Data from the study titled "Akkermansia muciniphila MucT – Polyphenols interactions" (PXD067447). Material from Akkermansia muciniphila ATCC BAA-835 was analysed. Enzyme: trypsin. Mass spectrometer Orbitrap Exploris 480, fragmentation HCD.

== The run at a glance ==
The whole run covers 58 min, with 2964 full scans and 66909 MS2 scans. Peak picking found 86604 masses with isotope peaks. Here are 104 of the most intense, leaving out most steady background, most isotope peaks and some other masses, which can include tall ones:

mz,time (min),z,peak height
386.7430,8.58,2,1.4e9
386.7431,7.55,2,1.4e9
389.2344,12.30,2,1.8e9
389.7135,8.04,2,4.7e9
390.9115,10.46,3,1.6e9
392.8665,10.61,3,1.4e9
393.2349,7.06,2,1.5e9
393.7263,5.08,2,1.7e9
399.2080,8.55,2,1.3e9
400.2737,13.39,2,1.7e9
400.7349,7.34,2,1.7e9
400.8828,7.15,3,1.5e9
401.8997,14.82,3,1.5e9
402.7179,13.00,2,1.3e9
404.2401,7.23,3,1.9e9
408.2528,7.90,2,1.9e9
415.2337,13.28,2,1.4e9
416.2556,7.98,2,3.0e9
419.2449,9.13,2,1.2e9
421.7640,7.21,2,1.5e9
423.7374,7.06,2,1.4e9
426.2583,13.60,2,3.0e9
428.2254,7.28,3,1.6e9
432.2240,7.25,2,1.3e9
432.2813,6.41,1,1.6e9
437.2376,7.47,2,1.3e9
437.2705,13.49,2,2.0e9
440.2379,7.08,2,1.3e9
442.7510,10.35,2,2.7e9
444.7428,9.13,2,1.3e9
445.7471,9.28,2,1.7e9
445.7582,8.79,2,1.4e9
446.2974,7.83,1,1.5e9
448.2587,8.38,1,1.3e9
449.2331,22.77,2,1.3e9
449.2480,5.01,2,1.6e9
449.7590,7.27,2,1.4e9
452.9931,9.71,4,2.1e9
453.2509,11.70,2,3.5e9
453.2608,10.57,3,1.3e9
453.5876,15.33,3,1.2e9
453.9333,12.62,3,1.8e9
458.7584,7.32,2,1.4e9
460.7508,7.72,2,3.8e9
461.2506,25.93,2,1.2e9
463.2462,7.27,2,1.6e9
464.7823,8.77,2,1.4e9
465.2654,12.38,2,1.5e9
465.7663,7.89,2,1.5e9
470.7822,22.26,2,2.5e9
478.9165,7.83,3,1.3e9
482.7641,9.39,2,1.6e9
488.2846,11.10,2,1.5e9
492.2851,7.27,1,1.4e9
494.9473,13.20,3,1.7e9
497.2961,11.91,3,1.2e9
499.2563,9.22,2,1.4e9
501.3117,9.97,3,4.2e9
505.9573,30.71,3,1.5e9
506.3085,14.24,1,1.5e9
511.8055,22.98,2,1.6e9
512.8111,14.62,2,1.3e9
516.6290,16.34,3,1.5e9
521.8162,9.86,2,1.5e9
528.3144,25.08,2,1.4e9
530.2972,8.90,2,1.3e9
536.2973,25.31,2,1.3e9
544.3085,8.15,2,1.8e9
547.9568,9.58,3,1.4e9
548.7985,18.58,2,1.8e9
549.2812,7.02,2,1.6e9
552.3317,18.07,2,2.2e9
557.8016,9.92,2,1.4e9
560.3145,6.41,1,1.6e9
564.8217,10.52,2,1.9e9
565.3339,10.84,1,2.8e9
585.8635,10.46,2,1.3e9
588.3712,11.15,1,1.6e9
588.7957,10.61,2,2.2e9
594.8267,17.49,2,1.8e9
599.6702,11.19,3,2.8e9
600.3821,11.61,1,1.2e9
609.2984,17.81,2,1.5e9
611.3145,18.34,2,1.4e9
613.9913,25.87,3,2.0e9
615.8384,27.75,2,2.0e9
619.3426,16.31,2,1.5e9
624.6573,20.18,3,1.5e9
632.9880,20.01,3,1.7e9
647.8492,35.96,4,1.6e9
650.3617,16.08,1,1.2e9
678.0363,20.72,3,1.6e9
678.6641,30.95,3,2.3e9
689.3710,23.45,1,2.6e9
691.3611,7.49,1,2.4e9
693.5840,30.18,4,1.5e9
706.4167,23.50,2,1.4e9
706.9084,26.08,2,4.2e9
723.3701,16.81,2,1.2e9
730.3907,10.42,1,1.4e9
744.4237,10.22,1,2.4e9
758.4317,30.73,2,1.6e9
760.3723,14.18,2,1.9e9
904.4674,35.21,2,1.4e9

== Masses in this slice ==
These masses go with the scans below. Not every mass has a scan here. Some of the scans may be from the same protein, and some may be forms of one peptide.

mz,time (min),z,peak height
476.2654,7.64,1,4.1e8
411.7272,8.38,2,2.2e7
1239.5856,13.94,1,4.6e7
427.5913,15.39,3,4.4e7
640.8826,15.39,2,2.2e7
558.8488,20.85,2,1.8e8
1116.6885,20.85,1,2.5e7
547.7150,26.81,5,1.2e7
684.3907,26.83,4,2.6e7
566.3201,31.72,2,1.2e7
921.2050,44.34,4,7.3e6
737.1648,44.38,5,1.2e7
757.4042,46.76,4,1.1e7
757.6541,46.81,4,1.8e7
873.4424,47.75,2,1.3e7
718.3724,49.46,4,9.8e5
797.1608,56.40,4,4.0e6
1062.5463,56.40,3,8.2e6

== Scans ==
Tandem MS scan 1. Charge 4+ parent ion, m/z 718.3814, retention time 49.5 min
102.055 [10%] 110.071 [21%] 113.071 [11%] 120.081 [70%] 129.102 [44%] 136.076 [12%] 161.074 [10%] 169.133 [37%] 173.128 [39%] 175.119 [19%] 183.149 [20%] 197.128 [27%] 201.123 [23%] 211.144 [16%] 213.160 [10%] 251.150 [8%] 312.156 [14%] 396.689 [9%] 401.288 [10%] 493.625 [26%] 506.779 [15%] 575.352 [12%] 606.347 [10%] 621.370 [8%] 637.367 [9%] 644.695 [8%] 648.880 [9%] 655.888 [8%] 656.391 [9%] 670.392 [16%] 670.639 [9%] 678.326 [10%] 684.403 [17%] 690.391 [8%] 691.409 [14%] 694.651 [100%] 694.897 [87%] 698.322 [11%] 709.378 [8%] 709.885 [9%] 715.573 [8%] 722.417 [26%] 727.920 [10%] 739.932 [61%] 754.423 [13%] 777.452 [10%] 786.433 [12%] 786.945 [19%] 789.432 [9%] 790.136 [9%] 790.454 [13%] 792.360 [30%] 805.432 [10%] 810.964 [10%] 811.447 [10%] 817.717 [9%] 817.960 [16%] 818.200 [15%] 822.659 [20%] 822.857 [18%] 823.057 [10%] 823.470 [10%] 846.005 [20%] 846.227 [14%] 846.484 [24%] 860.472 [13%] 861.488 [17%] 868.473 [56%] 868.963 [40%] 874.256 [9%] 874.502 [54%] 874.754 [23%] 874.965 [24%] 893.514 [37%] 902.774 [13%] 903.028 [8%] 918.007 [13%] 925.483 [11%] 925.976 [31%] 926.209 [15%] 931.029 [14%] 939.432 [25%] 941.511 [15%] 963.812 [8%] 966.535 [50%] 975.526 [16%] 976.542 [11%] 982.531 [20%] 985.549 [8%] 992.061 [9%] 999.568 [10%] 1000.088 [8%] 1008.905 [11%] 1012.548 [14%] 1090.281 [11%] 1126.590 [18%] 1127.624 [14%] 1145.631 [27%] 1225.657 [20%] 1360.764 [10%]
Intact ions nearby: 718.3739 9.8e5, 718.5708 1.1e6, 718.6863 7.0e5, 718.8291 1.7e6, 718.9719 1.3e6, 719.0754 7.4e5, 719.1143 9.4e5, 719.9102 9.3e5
Fragment assignments: 102.055 = imm(E), 110.071 = imm(H), 120.081 = imm(F), 175.119 = y1, 251.150 = b2, 312.156 = internal-PVD, 396.689 = b7++, 401.288 = y3, 637.367 = y11++, 644.695 = y17+++, 678.326 = b6, 754.423 = y13++, 792.360 = b7, 810.964 = y14++, 868.473 = y15++, 918.007 = y16++, 939.432 = b8, 966.535 = y17++, 975.526 = y8, 1127.624 = y10-H2O, 1145.631 = y10, 1360.764 = y12
Rank 1: IHSPNENFPVDLFSKGIDMSQILLR, firm, 99%
Protein: Peptidase M20 (Amuc_1759, B2UMM1)

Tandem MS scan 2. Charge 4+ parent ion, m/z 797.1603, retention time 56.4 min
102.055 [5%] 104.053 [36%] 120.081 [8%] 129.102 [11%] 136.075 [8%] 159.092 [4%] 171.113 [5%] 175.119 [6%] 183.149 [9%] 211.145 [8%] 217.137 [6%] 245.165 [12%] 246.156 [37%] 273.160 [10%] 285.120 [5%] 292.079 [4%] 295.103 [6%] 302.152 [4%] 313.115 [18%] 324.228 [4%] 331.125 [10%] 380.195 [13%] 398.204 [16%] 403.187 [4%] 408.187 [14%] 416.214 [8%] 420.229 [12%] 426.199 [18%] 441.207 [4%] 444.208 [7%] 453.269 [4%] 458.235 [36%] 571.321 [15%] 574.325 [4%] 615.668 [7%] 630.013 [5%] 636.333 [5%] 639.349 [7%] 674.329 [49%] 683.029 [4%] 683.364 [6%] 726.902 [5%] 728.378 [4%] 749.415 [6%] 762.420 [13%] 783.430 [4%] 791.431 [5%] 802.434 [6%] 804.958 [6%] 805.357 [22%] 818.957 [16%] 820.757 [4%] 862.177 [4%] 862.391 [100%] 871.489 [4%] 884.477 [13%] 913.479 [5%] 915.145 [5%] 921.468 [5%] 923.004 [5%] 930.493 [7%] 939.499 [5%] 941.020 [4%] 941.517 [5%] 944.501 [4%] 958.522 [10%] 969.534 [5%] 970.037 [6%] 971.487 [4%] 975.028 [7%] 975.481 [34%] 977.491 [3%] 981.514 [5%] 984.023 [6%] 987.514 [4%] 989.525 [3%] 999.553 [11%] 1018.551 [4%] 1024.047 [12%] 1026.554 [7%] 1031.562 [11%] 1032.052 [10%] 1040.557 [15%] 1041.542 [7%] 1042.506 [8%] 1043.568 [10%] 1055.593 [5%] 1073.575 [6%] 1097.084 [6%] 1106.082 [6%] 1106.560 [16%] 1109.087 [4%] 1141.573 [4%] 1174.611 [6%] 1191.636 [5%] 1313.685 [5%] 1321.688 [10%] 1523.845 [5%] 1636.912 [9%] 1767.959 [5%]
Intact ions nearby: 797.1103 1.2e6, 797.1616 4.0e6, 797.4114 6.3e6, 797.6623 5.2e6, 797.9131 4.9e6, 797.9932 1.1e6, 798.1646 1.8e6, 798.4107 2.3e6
Fragment assignments: 102.055 = a1, 104.053 = imm(M), 171.113 = internal-LG, 175.119 = y1, 183.149 = internal-IP-CO, 211.145 = internal-IP, 246.156 = y2, 292.079 = internal-GMC, 302.152 = internal-MLG, 313.115 = b4-H2O, 324.228 = internal-IPI, 331.125 = b4, 403.187 = y7++, 416.214 = a5, 426.199 = b5-H2O, 441.207 = y4-NH3, 444.208 = b5, 453.269 = internal-PIIE, 458.235 = y4, 571.321 = y5, 636.333 = b7-H2O, 674.329 = y6, 749.415 = b8-H2O, 862.391 = y8, 939.499 = b18-H2O++, 975.481 = y9, 981.514 = y27+++, 984.023 = b19++, 1031.562 = b20-H2O++, 1032.052 = b20-NH3++, 1040.557 = b20++, 1097.084 = b21-H2O++, 1106.082 = b21++
Rank 1: EGGSIPIIEEMKRVLGADALMLGMCLPDAR, good, 90%
Protein: Peptidase M20 (Amuc_1759, B2UMM1)

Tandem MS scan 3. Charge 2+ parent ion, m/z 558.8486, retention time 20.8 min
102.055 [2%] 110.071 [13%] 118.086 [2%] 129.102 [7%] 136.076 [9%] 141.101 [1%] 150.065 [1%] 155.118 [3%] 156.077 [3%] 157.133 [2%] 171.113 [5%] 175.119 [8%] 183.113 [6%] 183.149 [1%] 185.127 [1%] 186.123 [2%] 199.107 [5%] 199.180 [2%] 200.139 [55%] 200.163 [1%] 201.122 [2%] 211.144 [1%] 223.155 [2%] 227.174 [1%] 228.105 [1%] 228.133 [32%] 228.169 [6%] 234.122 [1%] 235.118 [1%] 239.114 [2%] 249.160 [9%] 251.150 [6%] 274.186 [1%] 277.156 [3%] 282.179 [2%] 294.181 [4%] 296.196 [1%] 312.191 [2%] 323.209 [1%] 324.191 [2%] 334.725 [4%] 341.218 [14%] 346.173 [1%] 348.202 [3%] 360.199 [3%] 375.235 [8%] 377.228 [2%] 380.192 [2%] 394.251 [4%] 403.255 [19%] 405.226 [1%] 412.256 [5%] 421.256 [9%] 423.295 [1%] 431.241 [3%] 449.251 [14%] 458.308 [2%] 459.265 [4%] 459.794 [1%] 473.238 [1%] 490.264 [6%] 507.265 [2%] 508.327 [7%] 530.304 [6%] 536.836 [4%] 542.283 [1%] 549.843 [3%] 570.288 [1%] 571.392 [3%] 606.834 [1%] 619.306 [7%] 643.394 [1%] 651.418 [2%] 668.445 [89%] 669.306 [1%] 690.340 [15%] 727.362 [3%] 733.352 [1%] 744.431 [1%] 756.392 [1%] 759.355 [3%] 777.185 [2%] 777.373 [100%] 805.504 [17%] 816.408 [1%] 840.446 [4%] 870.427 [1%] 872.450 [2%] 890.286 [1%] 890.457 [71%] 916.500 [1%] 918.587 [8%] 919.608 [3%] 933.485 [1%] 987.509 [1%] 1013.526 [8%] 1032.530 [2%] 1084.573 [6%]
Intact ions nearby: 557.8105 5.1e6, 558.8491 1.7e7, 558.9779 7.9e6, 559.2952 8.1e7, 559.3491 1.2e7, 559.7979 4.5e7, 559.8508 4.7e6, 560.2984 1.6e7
Fragment assignments: 110.071 = imm(H), 171.113 = a2, 175.119 = y1, 199.107 = b2, 294.181 = b3-H2O, 312.191 = b3, 334.725 = y6++, 348.202 = internal-PLH, 403.255 = y7++, 421.256 = a4, 423.295 = internal-PIVL, 431.241 = b4-H2O, 449.251 = b4, 458.308 = y4, 459.794 = y8++, 508.327 = y9++, 549.843 = p-H2O++, 571.392 = y5, 651.418 = y6-NH3, 668.445 = y6, 805.504 = y7, 918.587 = y8
Rank 1: TPLHPIVLAR, firm, 99%
Protein: Peptidase M20 (Amuc_1759, B2UMM1)
Looks chimeric with: NLISAEDTVR (2+, m/z 559.30): 228.133 = b2, 274.186 = y2, 341.218 = b3, 375.235 = y3, 490.264 = y4, 619.306 = y5, 690.340 = y6, 777.373 = y7, 890.457 = y8

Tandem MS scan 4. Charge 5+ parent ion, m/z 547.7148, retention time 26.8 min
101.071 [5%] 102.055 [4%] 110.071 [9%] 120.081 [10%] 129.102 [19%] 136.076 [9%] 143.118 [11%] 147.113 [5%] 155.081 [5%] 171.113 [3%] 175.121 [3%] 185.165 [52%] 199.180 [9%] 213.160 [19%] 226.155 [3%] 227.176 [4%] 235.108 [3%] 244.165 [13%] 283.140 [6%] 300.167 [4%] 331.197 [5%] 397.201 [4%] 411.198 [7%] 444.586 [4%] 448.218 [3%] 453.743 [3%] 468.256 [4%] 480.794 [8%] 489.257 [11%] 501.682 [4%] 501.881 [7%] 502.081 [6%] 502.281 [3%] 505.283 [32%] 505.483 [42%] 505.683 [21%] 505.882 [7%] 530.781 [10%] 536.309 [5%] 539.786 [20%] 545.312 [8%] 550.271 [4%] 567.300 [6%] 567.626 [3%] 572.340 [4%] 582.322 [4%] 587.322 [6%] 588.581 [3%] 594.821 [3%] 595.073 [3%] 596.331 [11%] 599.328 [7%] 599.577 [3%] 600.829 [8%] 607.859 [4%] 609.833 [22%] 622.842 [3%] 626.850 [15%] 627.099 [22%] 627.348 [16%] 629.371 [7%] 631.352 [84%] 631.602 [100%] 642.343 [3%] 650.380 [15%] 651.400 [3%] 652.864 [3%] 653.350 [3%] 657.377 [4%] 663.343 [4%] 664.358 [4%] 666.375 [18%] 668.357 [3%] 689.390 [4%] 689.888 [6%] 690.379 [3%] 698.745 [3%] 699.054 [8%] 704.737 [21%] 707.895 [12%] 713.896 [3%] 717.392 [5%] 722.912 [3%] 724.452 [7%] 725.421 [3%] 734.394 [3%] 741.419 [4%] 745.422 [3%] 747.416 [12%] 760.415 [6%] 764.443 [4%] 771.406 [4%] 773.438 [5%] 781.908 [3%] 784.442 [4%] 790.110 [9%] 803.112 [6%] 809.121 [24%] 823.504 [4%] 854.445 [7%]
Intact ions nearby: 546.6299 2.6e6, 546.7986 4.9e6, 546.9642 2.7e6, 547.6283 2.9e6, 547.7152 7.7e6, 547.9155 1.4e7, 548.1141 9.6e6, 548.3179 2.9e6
Fragment assignments: 101.071 = imm(Q), 102.055 = imm(E), 110.071 = imm(H), 129.102 = y1-H2O, 147.113 = y1, 185.165 = a2, 213.160 = b2, 226.155 = y2-H2O, 244.165 = y2, 283.140 = internal-PGQ, 331.197 = y3, 411.198 = internal-PGQQ, 444.586 = y11+++, 468.256 = y4, 480.794 = y8++, 505.283 = y22^5, 505.483 = y22^5 iso1, 505.683 = y22^5 iso2, 505.882 = y22^5 iso3, 536.309 = y9-H2O++, 545.312 = y9++, 600.829 = y10-H2O++, 609.833 = y10++, 629.371 = y16+++, 666.375 = y11++, 704.737 = y18+++, 722.912 = y12++, 724.452 = y6, 747.416 = y19+++, 764.443 = y13-H2O++, 773.438 = y13++, 790.110 = y20+++, 809.121 = y21+++
Rank 1: LVPGQQPERIATLLEEHVKKHSPK, firm, 99%
Protein: Peptidase M20 (Amuc_1759, B2UMM1)

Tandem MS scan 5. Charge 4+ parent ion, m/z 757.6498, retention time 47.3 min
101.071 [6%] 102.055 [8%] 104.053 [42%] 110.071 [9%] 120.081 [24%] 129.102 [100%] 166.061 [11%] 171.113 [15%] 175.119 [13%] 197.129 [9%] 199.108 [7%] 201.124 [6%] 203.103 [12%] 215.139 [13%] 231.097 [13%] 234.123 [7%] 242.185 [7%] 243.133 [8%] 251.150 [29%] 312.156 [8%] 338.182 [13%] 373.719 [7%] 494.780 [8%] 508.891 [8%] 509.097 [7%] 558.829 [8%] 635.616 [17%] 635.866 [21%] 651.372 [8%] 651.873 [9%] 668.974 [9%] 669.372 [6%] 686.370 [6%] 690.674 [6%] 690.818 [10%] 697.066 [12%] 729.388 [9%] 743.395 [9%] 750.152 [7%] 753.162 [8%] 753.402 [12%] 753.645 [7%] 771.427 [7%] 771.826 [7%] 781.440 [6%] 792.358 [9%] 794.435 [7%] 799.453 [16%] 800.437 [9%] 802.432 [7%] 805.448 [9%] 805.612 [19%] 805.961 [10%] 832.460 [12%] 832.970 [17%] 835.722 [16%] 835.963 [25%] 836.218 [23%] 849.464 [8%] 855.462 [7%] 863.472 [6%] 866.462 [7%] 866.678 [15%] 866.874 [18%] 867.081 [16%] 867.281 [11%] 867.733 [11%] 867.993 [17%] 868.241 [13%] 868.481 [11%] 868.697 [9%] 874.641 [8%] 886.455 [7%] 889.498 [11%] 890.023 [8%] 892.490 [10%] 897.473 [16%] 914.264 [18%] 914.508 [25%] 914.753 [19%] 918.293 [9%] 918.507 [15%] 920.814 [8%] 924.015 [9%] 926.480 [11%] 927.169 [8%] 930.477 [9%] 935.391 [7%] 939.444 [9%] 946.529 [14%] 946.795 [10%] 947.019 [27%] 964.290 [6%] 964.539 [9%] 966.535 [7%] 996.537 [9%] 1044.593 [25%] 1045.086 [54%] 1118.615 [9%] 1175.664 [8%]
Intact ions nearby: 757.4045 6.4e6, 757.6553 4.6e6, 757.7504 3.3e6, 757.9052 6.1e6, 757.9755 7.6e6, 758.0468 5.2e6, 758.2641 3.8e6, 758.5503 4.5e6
Relative to scan 1, the neutral mass is about 157.07 Da heavier. Recurring here: scan 1's b2, b7, b8 and y1. Shifted by that mass, divided by the ion's charge: that scan's y13++ to 832.970 (y14++ here), y14++ to 889.498 (y15++ here), y15++ to 947.019 (y16++ here), y16++ to 996.537 (y17++ here), y17++ to 1045.086 (y18++ here).
Fragment assignments: 102.055 = imm(E), 104.053 = imm(M), 110.071 = imm(H), 120.081 = imm(F), 175.119 = y1, 251.150 = b2, 312.156 = internal-PVD, 338.182 = b3, 651.873 = y11++, 697.066 = y18+++, 753.402 = p-NH3++++, 753.645 = p-NH3++++ iso1, 792.358 = b7, 832.970 = y14++, 889.498 = y15++, 897.473 = y23+++, 926.480 = y24+++, 939.444 = b8, 947.019 = y16++, 996.537 = y17++, 1045.086 = y18++, 1118.615 = y19++
Rank 1: IHSPNENFPVDLFSKGIDMSQ[+0.9840]ILLRR, fair, 65%
Protein: Peptidase M20 (Amuc_1759, B2UMM1), if the peptide is right

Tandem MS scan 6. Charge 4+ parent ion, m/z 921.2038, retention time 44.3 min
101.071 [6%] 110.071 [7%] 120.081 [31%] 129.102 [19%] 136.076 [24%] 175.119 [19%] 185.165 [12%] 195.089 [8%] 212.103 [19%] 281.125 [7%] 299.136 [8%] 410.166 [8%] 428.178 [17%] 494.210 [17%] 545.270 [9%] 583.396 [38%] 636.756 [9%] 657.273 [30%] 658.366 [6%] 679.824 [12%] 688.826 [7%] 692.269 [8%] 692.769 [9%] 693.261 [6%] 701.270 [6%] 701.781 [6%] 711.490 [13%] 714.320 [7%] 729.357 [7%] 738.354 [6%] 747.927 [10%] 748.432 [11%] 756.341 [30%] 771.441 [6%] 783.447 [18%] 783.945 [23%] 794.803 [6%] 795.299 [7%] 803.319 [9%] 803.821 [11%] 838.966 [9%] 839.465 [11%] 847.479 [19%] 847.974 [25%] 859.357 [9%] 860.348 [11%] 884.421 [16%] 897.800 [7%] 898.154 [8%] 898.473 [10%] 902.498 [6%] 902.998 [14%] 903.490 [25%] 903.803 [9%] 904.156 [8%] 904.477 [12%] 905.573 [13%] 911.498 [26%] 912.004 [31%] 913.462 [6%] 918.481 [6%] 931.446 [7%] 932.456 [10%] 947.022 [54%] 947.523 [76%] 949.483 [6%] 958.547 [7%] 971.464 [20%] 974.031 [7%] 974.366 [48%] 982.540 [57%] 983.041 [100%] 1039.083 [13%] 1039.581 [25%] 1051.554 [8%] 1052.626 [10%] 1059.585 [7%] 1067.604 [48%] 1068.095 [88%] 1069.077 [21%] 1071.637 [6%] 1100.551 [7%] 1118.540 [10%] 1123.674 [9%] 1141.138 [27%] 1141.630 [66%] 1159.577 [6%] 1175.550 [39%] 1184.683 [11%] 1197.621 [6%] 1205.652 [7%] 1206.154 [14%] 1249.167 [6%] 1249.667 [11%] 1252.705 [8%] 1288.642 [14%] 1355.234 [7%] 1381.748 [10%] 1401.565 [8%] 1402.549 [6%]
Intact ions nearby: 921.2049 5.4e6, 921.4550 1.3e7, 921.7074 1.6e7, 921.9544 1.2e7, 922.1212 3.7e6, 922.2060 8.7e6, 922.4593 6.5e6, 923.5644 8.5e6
Fragment assignments: 101.071 = imm(Q), 110.071 = imm(H), 120.081 = imm(F), 136.076 = imm(Y), 175.119 = y1, 195.089 = b2, 212.103 = internal-PN, 281.125 = internal-PNS-H2O, 299.136 = internal-PNS, 428.178 = internal-PNSE, 494.210 = b6, 583.396 = y5, 636.756 = b13++, 657.273 = b7, 692.269 = b14-H2O++, 692.769 = b14-NH3++, 701.270 = b14++, 711.490 = y6, 747.927 = y13++, 748.432 = y13++ iso1, 756.341 = b8, 783.447 = y14++, 783.945 = y14++ iso1, 794.803 = b16-NH3++, 795.299 = b16-NH3++ iso1, 803.319 = b16++, 803.821 = b16++ iso1, 838.966 = y15-NH3++, 839.465 = y15-NH3++ iso1, 847.479 = y15++, 847.974 = y15++ iso1, 859.357 = b9, 902.498 = y16-H2O++, 902.998 = y16-NH3++, 903.490 = y25+++, 905.573 = y8, 911.498 = y16++, 912.004 = y16++ iso1, 947.022 = y17++, 947.523 = y17++ iso1, 974.031 = y18-NH3++, 974.366 = b10, 982.540 = y18++, 983.041 = y18++ iso1, 1039.083 = y19++, 1039.581 = y19++ iso1, 1052.626 = y9, 1067.604 = y20++, 1123.674 = y10, 1141.138 = y21++, 1141.630 = y21++ iso1, 1205.652 = y22++, 1206.154 = y22++ iso1, 1249.167 = y23++, 1249.667 = y23++ iso1, 1252.705 = y11, 1381.748 = y12, 1401.565 = b14
Rank 1: GHGGNAYVCDPNSEFGLAAQQALEEAFGHKPVLVR, firm, 99%
Protein: Peptidase M20 (Amuc_1759, B2UMM1)

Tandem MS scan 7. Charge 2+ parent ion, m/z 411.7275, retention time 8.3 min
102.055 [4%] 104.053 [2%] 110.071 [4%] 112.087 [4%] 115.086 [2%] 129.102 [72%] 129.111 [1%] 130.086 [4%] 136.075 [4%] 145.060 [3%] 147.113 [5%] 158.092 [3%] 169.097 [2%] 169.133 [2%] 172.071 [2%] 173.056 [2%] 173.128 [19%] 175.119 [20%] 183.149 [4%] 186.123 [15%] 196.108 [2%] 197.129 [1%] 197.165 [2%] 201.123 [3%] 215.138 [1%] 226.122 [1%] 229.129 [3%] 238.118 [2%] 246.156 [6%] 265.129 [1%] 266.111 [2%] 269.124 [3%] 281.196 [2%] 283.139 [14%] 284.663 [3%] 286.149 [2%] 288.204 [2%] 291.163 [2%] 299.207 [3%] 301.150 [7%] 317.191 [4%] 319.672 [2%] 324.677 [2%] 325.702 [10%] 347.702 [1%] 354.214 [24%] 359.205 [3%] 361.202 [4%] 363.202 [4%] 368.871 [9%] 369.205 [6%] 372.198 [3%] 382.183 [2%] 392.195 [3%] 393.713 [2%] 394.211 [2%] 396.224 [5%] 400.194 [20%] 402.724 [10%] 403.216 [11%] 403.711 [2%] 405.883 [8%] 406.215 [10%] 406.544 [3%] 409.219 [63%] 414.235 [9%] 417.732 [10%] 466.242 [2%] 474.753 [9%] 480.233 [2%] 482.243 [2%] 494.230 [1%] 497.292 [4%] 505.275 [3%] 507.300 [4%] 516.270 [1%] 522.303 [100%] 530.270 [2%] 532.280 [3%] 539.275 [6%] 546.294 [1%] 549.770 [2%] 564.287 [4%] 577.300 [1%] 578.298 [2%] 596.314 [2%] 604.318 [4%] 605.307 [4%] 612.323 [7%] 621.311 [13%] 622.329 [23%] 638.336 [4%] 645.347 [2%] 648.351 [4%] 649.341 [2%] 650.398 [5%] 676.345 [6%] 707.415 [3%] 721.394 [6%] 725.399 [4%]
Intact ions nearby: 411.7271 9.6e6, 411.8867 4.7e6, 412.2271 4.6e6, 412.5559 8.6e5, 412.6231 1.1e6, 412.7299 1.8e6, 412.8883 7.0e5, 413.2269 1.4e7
Fragment assignments: 112.087 = imm(R-NH3), 136.075 = imm(Y), 145.060 = a2, 158.092 = y1-NH3, 173.056 = b2, 175.119 = y1, 186.123 = internal-GK, 229.129 = y2-NH3, 246.156 = y2, 283.139 = b3-H2O, 299.207 = internal-GKI, 301.150 = b3, 317.191 = y5-NH3++, 325.702 = y5++, 354.214 = y6++, 392.195 = y3-NH3, 396.224 = b4-H2O, 402.724 = p-H2O++, 403.216 = p-NH3++, 409.219 = y3, 414.235 = b4, 505.275 = y4-NH3, 522.303 = y4, 577.300 = b5, 650.398 = y5, 707.415 = y6
Rank 1: DGKIYAR, firm, 99%
Protein: Peptidase M20 (Amuc_1759, B2UMM1)

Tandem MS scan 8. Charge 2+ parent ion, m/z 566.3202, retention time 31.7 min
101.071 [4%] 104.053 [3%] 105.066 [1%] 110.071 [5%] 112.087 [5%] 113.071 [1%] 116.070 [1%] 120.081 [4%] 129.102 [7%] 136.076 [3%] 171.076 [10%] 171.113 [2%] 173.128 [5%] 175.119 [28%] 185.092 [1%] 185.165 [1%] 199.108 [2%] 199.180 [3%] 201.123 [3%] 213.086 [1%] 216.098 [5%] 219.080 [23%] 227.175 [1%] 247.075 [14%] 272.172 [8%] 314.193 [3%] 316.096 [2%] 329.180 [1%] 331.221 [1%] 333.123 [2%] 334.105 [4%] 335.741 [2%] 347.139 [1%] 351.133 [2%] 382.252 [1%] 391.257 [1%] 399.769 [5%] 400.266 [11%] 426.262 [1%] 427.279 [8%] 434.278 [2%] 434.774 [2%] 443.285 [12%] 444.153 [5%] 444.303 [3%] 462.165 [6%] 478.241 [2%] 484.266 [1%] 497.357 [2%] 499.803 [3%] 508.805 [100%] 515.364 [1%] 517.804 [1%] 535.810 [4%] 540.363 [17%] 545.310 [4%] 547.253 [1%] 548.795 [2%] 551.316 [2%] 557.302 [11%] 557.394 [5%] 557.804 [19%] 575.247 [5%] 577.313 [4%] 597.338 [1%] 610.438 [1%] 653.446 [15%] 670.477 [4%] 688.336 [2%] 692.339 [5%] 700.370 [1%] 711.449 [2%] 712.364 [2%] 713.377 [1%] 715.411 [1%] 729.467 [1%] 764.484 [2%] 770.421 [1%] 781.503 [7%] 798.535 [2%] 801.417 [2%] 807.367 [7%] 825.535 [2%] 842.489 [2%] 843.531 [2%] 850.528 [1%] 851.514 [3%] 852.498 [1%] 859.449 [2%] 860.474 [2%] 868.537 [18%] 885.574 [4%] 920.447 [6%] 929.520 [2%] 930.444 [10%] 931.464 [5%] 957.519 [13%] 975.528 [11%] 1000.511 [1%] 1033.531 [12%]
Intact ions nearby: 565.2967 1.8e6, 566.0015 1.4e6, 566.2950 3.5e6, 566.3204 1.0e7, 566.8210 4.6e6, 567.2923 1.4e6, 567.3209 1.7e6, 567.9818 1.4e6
Fragment assignments: 101.071 = imm(Q), 104.053 = imm(M), 112.087 = imm(R-NH3), 175.119 = y1, 199.180 = internal-IL-CO, 216.098 = internal-SQ, 219.080 = a2, 227.175 = internal-IL, 247.075 = b2, 314.193 = y2-NH3, 316.096 = b3-H2O, 329.180 = internal-SQI, 331.221 = y2, 334.105 = b3, 335.741 = y5++, 347.139 = internal-MSQ, 391.257 = y6-NH3++, 399.769 = y6++, 427.279 = y3-NH3, 434.278 = y7-H2O++, 434.774 = y7-NH3++, 443.285 = y7++, 444.153 = b4-H2O, 444.303 = y3, 462.165 = b4, 499.803 = y8-H2O++, 508.805 = y8++, 540.363 = y4-NH3, 547.253 = a5, 557.394 = y4, 557.804 = p-NH3++, 575.247 = b5, 653.446 = y5-NH3, 670.477 = y5, 688.336 = b6, 781.503 = y6-NH3, 798.535 = y6, 801.417 = b7, 868.537 = y7-NH3, 885.574 = y7, 929.520 = a8, 957.519 = b8
Rank 1: DMSQILLRR, firm, 99%
Protein: Peptidase M20 (Amuc_1759, B2UMM1)

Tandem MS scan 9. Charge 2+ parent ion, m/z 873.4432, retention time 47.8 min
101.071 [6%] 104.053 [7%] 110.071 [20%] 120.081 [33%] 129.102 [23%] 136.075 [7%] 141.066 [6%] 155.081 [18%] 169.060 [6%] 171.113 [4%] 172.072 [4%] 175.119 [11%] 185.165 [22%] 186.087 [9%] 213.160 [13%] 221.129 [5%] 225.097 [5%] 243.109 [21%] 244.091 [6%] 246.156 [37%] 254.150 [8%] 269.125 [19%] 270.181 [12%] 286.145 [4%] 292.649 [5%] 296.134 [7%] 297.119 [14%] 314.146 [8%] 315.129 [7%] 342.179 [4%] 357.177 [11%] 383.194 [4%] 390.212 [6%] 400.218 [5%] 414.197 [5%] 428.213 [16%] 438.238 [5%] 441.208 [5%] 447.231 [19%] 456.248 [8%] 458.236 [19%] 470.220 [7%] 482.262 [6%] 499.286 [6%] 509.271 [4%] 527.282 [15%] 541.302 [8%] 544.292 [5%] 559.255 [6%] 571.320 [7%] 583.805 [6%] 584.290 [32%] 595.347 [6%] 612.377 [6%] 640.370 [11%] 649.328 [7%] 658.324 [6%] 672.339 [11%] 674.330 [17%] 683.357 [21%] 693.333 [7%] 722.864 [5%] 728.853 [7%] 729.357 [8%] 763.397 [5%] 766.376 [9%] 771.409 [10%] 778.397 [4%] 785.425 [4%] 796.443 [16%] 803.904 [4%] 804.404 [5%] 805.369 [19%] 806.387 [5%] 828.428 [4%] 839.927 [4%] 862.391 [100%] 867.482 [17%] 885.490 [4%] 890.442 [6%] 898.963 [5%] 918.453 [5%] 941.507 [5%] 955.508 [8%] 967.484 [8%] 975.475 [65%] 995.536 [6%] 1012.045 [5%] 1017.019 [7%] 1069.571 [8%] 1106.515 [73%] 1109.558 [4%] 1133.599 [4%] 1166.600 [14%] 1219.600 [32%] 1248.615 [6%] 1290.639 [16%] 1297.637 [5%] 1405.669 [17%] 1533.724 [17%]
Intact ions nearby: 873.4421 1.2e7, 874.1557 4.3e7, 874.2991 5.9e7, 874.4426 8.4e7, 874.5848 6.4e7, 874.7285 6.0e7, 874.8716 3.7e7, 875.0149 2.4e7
Compared with scan 2, the neutral mass is about 1439.74 Da lighter. The peaks in common include scan 2's y1, y2, y4, y5, y6, y8 and y9.
Fragment assignments: 104.053 = imm(M), 171.113 = internal-LG, 175.119 = y1, 185.165 = a2, 213.160 = b2, 244.091 = internal-GAD, 246.156 = y2, 270.181 = b3, 315.129 = internal-GADA, 357.177 = internal-LGAD, 438.238 = b5-H2O, 441.208 = y4-NH3, 456.248 = b5, 458.236 = y4, 499.286 = a6, 509.271 = b6-H2O, 527.282 = b6, 571.320 = y5, 640.370 = b7, 674.330 = y6, 771.409 = b8, 805.369 = y7, 862.391 = y8, 941.507 = b10, 975.475 = y9, 1106.515 = y10, 1219.600 = y11, 1290.639 = y12, 1405.669 = y13, 1533.724 = y15
Rank 1: VLGADALMLGMCLPDAR, firm, 99%
Protein: Peptidase M20 (Amuc_1759, B2UMM1)

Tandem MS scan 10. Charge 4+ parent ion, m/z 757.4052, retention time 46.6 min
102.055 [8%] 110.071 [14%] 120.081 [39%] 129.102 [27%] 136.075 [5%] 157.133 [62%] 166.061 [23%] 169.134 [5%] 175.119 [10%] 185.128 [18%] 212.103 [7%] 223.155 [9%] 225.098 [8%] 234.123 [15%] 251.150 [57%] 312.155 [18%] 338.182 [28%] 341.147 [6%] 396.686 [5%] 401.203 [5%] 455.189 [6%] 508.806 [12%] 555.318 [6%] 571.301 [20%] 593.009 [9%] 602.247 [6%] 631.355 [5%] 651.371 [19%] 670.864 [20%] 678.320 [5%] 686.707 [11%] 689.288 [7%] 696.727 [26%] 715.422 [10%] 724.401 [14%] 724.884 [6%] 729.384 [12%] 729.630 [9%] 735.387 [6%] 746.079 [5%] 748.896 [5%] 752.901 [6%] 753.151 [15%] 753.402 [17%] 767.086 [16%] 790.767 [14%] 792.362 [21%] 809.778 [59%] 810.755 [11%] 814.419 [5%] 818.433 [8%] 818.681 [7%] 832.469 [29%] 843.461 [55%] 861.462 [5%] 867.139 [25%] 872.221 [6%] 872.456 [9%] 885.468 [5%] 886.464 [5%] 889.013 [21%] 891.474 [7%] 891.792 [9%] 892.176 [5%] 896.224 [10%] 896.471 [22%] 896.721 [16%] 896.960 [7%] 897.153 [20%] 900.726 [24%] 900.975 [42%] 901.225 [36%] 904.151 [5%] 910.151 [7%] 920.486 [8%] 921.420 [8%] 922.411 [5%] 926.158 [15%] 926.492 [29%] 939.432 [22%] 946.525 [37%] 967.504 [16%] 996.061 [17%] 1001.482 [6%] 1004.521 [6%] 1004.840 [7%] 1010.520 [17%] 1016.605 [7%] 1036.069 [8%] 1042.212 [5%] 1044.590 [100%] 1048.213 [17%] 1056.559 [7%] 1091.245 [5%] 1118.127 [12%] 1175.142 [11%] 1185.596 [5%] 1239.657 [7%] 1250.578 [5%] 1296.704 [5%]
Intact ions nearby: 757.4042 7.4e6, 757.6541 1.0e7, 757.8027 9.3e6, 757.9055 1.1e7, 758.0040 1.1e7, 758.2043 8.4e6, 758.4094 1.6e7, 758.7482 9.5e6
Against scan 1, the neutral mass is about 156.10 Da heavier. Recurring here: that scan's b2, b6, b7, b7++, b8 and y1. Shifted by that mass, divided by the ion's charge: scan 1's y11++ to 715.422 (y12++ here), y13++ to 832.469 (y14++ here), y14++ to 889.013 (y15++ here), y15++ to 946.525 (y16++ here), y16++ to 996.061 (y17++ here).
Fragment assignments: 102.055 = imm(E), 110.071 = imm(H), 120.081 = imm(F), 175.119 = y1, 212.103 = internal-PN, 223.155 = a2, 225.098 = internal-HS, 251.150 = b2, 312.155 = internal-PVD, 338.182 = b3, 341.147 = internal-PNE, 396.686 = b7++, 455.189 = internal-PNEN, 508.806 = y8++, 555.318 = y14+++, 593.009 = y15+++, 631.355 = y16+++, 651.371 = y11++, 678.320 = b6, 696.727 = y18+++, 715.422 = y12++, 752.901 = p-H2O++++, 753.151 = p-NH3++++, 753.402 = p-NH3++++ iso1, 792.362 = b7, 832.469 = y14++, 889.013 = y15++, 897.153 = y23+++, 921.420 = b8-H2O, 922.411 = b8-NH3, 926.158 = y24+++, 926.492 = y24+++ iso1, 939.432 = b8, 946.525 = y16++, 996.061 = y17++, 1016.605 = y8, 1036.069 = y18-NH3++, 1044.590 = y18++, 1118.127 = y19++, 1175.142 = y20++, 1239.657 = y21++, 1250.578 = b11
Rank 1: IHSPNENFPVDLFSKGIDMSQILLRR, firm, 99%
Protein: Peptidase M20 (Amuc_1759, B2UMM1)

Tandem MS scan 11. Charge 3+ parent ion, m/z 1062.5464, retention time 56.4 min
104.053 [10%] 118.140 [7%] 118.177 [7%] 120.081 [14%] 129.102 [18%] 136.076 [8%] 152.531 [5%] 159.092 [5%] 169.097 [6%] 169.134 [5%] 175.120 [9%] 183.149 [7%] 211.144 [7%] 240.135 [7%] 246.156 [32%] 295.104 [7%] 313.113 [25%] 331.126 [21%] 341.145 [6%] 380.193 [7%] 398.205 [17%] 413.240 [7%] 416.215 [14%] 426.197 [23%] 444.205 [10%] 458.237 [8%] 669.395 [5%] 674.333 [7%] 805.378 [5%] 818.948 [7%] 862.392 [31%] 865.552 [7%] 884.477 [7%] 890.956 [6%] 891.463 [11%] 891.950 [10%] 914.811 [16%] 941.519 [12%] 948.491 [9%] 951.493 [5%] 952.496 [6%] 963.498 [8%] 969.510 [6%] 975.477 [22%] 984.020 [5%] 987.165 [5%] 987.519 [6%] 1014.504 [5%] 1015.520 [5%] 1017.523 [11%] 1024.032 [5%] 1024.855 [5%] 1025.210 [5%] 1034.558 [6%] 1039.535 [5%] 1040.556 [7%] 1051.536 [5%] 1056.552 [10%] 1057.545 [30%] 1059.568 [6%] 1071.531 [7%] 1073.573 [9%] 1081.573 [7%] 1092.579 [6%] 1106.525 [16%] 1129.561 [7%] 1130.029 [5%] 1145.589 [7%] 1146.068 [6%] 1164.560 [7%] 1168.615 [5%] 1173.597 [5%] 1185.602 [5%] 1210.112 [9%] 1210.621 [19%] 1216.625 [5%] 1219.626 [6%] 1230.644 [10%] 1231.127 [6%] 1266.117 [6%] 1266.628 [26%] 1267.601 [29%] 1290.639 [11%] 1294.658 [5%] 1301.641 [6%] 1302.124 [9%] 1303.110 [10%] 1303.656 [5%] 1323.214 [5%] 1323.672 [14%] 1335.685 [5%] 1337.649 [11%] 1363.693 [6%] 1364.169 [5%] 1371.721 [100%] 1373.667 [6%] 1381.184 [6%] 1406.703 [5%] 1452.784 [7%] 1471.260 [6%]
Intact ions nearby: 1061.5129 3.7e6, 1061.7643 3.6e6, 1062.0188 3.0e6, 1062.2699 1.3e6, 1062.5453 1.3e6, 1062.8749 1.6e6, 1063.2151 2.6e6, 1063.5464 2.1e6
The same neutral mass as scan 2, at another charge and at about the same time. Shared peaks include that scan's b19++, b20++, y1, y2, y4, y6, y8 and y9.
Fragment assignments: 104.053 = imm(M), 175.120 = y1, 183.149 = internal-IP-CO, 211.144 = internal-IP, 246.156 = y2, 313.113 = b4-H2O, 331.126 = b4, 416.215 = a5, 426.197 = b5-H2O, 444.205 = b5, 458.237 = y4, 674.333 = y6, 805.378 = y7, 862.392 = y8, 948.491 = b18++, 951.493 = y18++, 975.477 = y9, 984.020 = b19++, 1015.520 = y19++, 1040.556 = b20++, 1056.552 = p-H2O+++, 1106.525 = y10, 1145.589 = y21++, 1210.112 = y22++, 1210.621 = y22++ iso1, 1266.628 = y23++, 1267.601 = b12-NH3, 1290.639 = y12, 1371.721 = y25++
Rank 1: EGGSIPIIEEMKRVLGADALMLGMCLPDAR, firm, 99%
Protein: Peptidase M20 (Amuc_1759, B2UMM1)

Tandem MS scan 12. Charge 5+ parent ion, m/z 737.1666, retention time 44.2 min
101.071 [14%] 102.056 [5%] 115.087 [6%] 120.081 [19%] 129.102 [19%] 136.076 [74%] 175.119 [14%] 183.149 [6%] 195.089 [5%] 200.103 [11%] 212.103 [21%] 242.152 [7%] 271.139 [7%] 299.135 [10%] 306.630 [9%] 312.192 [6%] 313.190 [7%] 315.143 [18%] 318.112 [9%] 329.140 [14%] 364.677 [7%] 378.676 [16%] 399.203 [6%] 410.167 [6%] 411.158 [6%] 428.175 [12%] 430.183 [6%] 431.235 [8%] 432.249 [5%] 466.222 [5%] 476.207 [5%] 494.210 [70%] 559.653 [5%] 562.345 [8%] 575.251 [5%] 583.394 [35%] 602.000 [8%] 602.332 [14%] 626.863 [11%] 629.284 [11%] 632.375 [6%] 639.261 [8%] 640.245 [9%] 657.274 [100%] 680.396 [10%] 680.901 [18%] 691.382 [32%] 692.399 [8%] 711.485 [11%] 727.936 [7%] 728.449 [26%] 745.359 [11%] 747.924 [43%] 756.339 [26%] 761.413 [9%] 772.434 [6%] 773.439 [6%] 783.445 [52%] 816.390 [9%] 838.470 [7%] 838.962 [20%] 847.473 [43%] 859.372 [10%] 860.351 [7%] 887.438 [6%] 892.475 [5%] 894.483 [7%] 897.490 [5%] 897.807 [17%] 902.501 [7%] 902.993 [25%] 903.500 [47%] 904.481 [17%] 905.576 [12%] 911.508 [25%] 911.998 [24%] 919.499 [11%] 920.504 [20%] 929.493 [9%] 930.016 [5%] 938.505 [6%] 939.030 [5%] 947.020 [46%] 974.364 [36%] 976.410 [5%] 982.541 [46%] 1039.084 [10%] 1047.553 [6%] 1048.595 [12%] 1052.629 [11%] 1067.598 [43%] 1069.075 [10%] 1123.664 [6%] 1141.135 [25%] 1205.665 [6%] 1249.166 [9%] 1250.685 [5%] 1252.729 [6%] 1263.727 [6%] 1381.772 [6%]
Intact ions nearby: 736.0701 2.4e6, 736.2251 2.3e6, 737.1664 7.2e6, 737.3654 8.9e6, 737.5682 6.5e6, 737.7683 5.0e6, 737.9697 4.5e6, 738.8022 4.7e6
Same neutral mass as scan 6, at another charge and at about the same time. Recurring here: scan 6's y16++, y17++, y18++, y19++, y20++, y21++, y22++ and y23++.
Fragment assignments: 101.071 = imm(Q), 102.056 = imm(E), 120.081 = imm(F), 136.076 = imm(Y), 175.119 = y1, 195.089 = b2, 200.103 = internal-AQ, 212.103 = internal-PN, 242.152 = internal-GLA, 271.139 = internal-AAQ, 299.135 = internal-PNS, 313.190 = internal-QAL, 318.112 = internal-VCD, 329.140 = b7++, 378.676 = b8++, 428.175 = internal-PNSE, 430.183 = b9++, 476.207 = b6-H2O, 494.210 = b6, 562.345 = y10++, 575.251 = internal-PNSEF, 583.394 = y5, 626.863 = y11++, 629.284 = a7, 639.261 = b7-H2O, 640.245 = b7-NH3, 657.274 = b7, 691.382 = y12++, 711.485 = y6, 747.924 = y13++, 756.339 = b8, 783.445 = y14++, 838.470 = y15-H2O++, 838.962 = y15-NH3++, 847.473 = y15++, 902.501 = y16-H2O++, 902.993 = y16-NH3++, 903.500 = y16-NH3++ iso1, 905.576 = y8, 911.508 = y16++, 938.505 = y17-NH3++, 947.020 = y17++, 974.364 = b10, 982.541 = y18++, 1039.084 = y19++, 1052.629 = y9, 1067.598 = y20++, 1123.664 = y10, 1141.135 = y21++, 1205.665 = y22++, 1249.166 = y23++, 1252.729 = y11, 1381.772 = y12
Rank 1: GHGGNAYVCDPNSEFGLAAQQALEEAFGHKPVLVR, firm, 99%
Protein: Peptidase M20 (Amuc_1759, B2UMM1)

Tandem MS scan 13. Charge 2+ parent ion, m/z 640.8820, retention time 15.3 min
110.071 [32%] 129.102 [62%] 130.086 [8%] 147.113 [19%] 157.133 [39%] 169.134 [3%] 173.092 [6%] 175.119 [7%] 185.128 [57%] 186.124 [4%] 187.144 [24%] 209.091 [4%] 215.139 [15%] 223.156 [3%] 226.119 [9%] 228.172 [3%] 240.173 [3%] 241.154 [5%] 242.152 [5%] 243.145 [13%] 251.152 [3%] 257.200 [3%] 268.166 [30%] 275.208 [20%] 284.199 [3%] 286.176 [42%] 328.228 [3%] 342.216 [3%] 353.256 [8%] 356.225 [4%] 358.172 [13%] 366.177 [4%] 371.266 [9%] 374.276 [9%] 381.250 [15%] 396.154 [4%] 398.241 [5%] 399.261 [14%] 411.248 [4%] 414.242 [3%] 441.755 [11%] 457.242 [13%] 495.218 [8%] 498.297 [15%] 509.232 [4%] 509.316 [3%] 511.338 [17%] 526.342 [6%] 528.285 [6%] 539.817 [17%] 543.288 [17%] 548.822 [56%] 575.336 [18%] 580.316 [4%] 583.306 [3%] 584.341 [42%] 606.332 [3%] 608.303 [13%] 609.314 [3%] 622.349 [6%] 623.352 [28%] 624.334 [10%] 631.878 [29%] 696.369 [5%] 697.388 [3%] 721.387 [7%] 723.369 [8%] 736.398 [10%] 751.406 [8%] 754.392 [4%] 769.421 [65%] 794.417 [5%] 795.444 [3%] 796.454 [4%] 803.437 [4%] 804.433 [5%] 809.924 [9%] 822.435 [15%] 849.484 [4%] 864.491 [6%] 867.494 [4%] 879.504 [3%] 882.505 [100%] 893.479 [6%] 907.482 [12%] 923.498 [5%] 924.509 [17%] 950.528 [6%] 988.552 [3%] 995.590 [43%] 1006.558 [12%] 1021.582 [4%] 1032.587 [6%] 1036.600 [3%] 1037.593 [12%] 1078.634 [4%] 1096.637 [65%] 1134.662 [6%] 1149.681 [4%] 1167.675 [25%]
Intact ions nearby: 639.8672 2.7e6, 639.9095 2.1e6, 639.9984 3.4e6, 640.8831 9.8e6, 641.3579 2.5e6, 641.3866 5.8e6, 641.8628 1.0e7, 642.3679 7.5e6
Fragment assignments: 110.071 = imm(H), 129.102 = y1-H2O, 130.086 = y1-NH3, 147.113 = y1, 157.133 = a2, 173.092 = internal-AT, 185.128 = b2, 187.144 = internal-TL-CO, 215.139 = internal-TL, 228.172 = internal-VK, 257.200 = y2-H2O, 268.166 = b3-H2O, 275.208 = y2, 286.176 = b3, 366.177 = internal-EHV, 371.266 = a4, 374.276 = y3, 381.250 = b4-H2O, 396.154 = internal-EEH, 399.261 = b4, 441.755 = y7++, 495.218 = internal-EEHV, 498.297 = y8++, 509.232 = internal-LEEH, 511.338 = y4, 539.817 = y9-H2O++, 548.822 = y9++, 575.336 = y10-H2O++, 584.341 = y10++, 623.352 = y5-NH3, 631.878 = p-H2O++, 751.406 = y6-H2O, 769.421 = y6, 864.491 = y7-H2O, 882.505 = y7, 907.482 = b8, 988.552 = b9-H2O, 995.590 = y8, 1006.558 = b9, 1078.634 = y9-H2O, 1096.637 = y9, 1134.662 = b10, 1167.675 = y10
Rank 1: IATLLEEHVKK, firm, 99%
Protein: Peptidase M20 (Amuc_1759, B2UMM1)

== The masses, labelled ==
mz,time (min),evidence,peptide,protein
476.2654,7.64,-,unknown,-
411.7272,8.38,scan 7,DGKIYAR,Peptidase M20 (B2UMM1)
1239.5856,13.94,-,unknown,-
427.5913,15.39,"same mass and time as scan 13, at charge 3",IATLLEEHVKK,Peptidase M20 (B2UMM1)
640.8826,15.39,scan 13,IATLLEEHVKK,Peptidase M20 (B2UMM1)
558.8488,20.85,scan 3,TPLHPIVLAR,Peptidase M20 (B2UMM1)
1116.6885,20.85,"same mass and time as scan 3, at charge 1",TPLHPIVLAR,Peptidase M20 (B2UMM1)
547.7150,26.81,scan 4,LVPGQQPERIATLLEEHVKKHSPK,Peptidase M20 (B2UMM1)
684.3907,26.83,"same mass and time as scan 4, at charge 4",LVPGQQPERIATLLEEHVKKHSPK,Peptidase M20 (B2UMM1)
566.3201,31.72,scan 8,DMSQILLRR,Peptidase M20 (B2UMM1)
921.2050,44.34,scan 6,GHGGNAYVCDPNSEFGLAAQQALEEAFGHKPVLVR,Peptidase M20 (B2UMM1)
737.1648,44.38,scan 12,GHGGNAYVCDPNSEFGLAAQQALEEAFGHKPVLVR,Peptidase M20 (B2UMM1)
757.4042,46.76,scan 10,IHSPNENFPVDLFSKGIDMSQILLRR,Peptidase M20 (B2UMM1)
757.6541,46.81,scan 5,IHSPNENFPVDLFSKGIDMSQ[+0.9840]ILLRR (uncertain),"Peptidase M20 (B2UMM1), if the peptide is right"
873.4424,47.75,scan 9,VLGADALMLGMCLPDAR,Peptidase M20 (B2UMM1)
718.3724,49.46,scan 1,IHSPNENFPVDLFSKGIDMSQILLR,Peptidase M20 (B2UMM1)
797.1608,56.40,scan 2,EGGSIPIIEEMKRVLGADALMLGMCLPDAR,Peptidase M20 (B2UMM1)
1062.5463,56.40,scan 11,EGGSIPIIEEMKRVLGADALMLGMCLPDAR,Peptidase M20 (B2UMM1)

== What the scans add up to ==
- Scans 1, 2, 3, 4, 6, 7, 8, 9, 10, 11, 12 and 13: 10 peptides of Peptidase M20 (Amuc_1759, B2UMM1). These scans cover residues 68-77, 115-121, 337-360 and 369-459 of its 465 residues. Scan 5 may belong here too.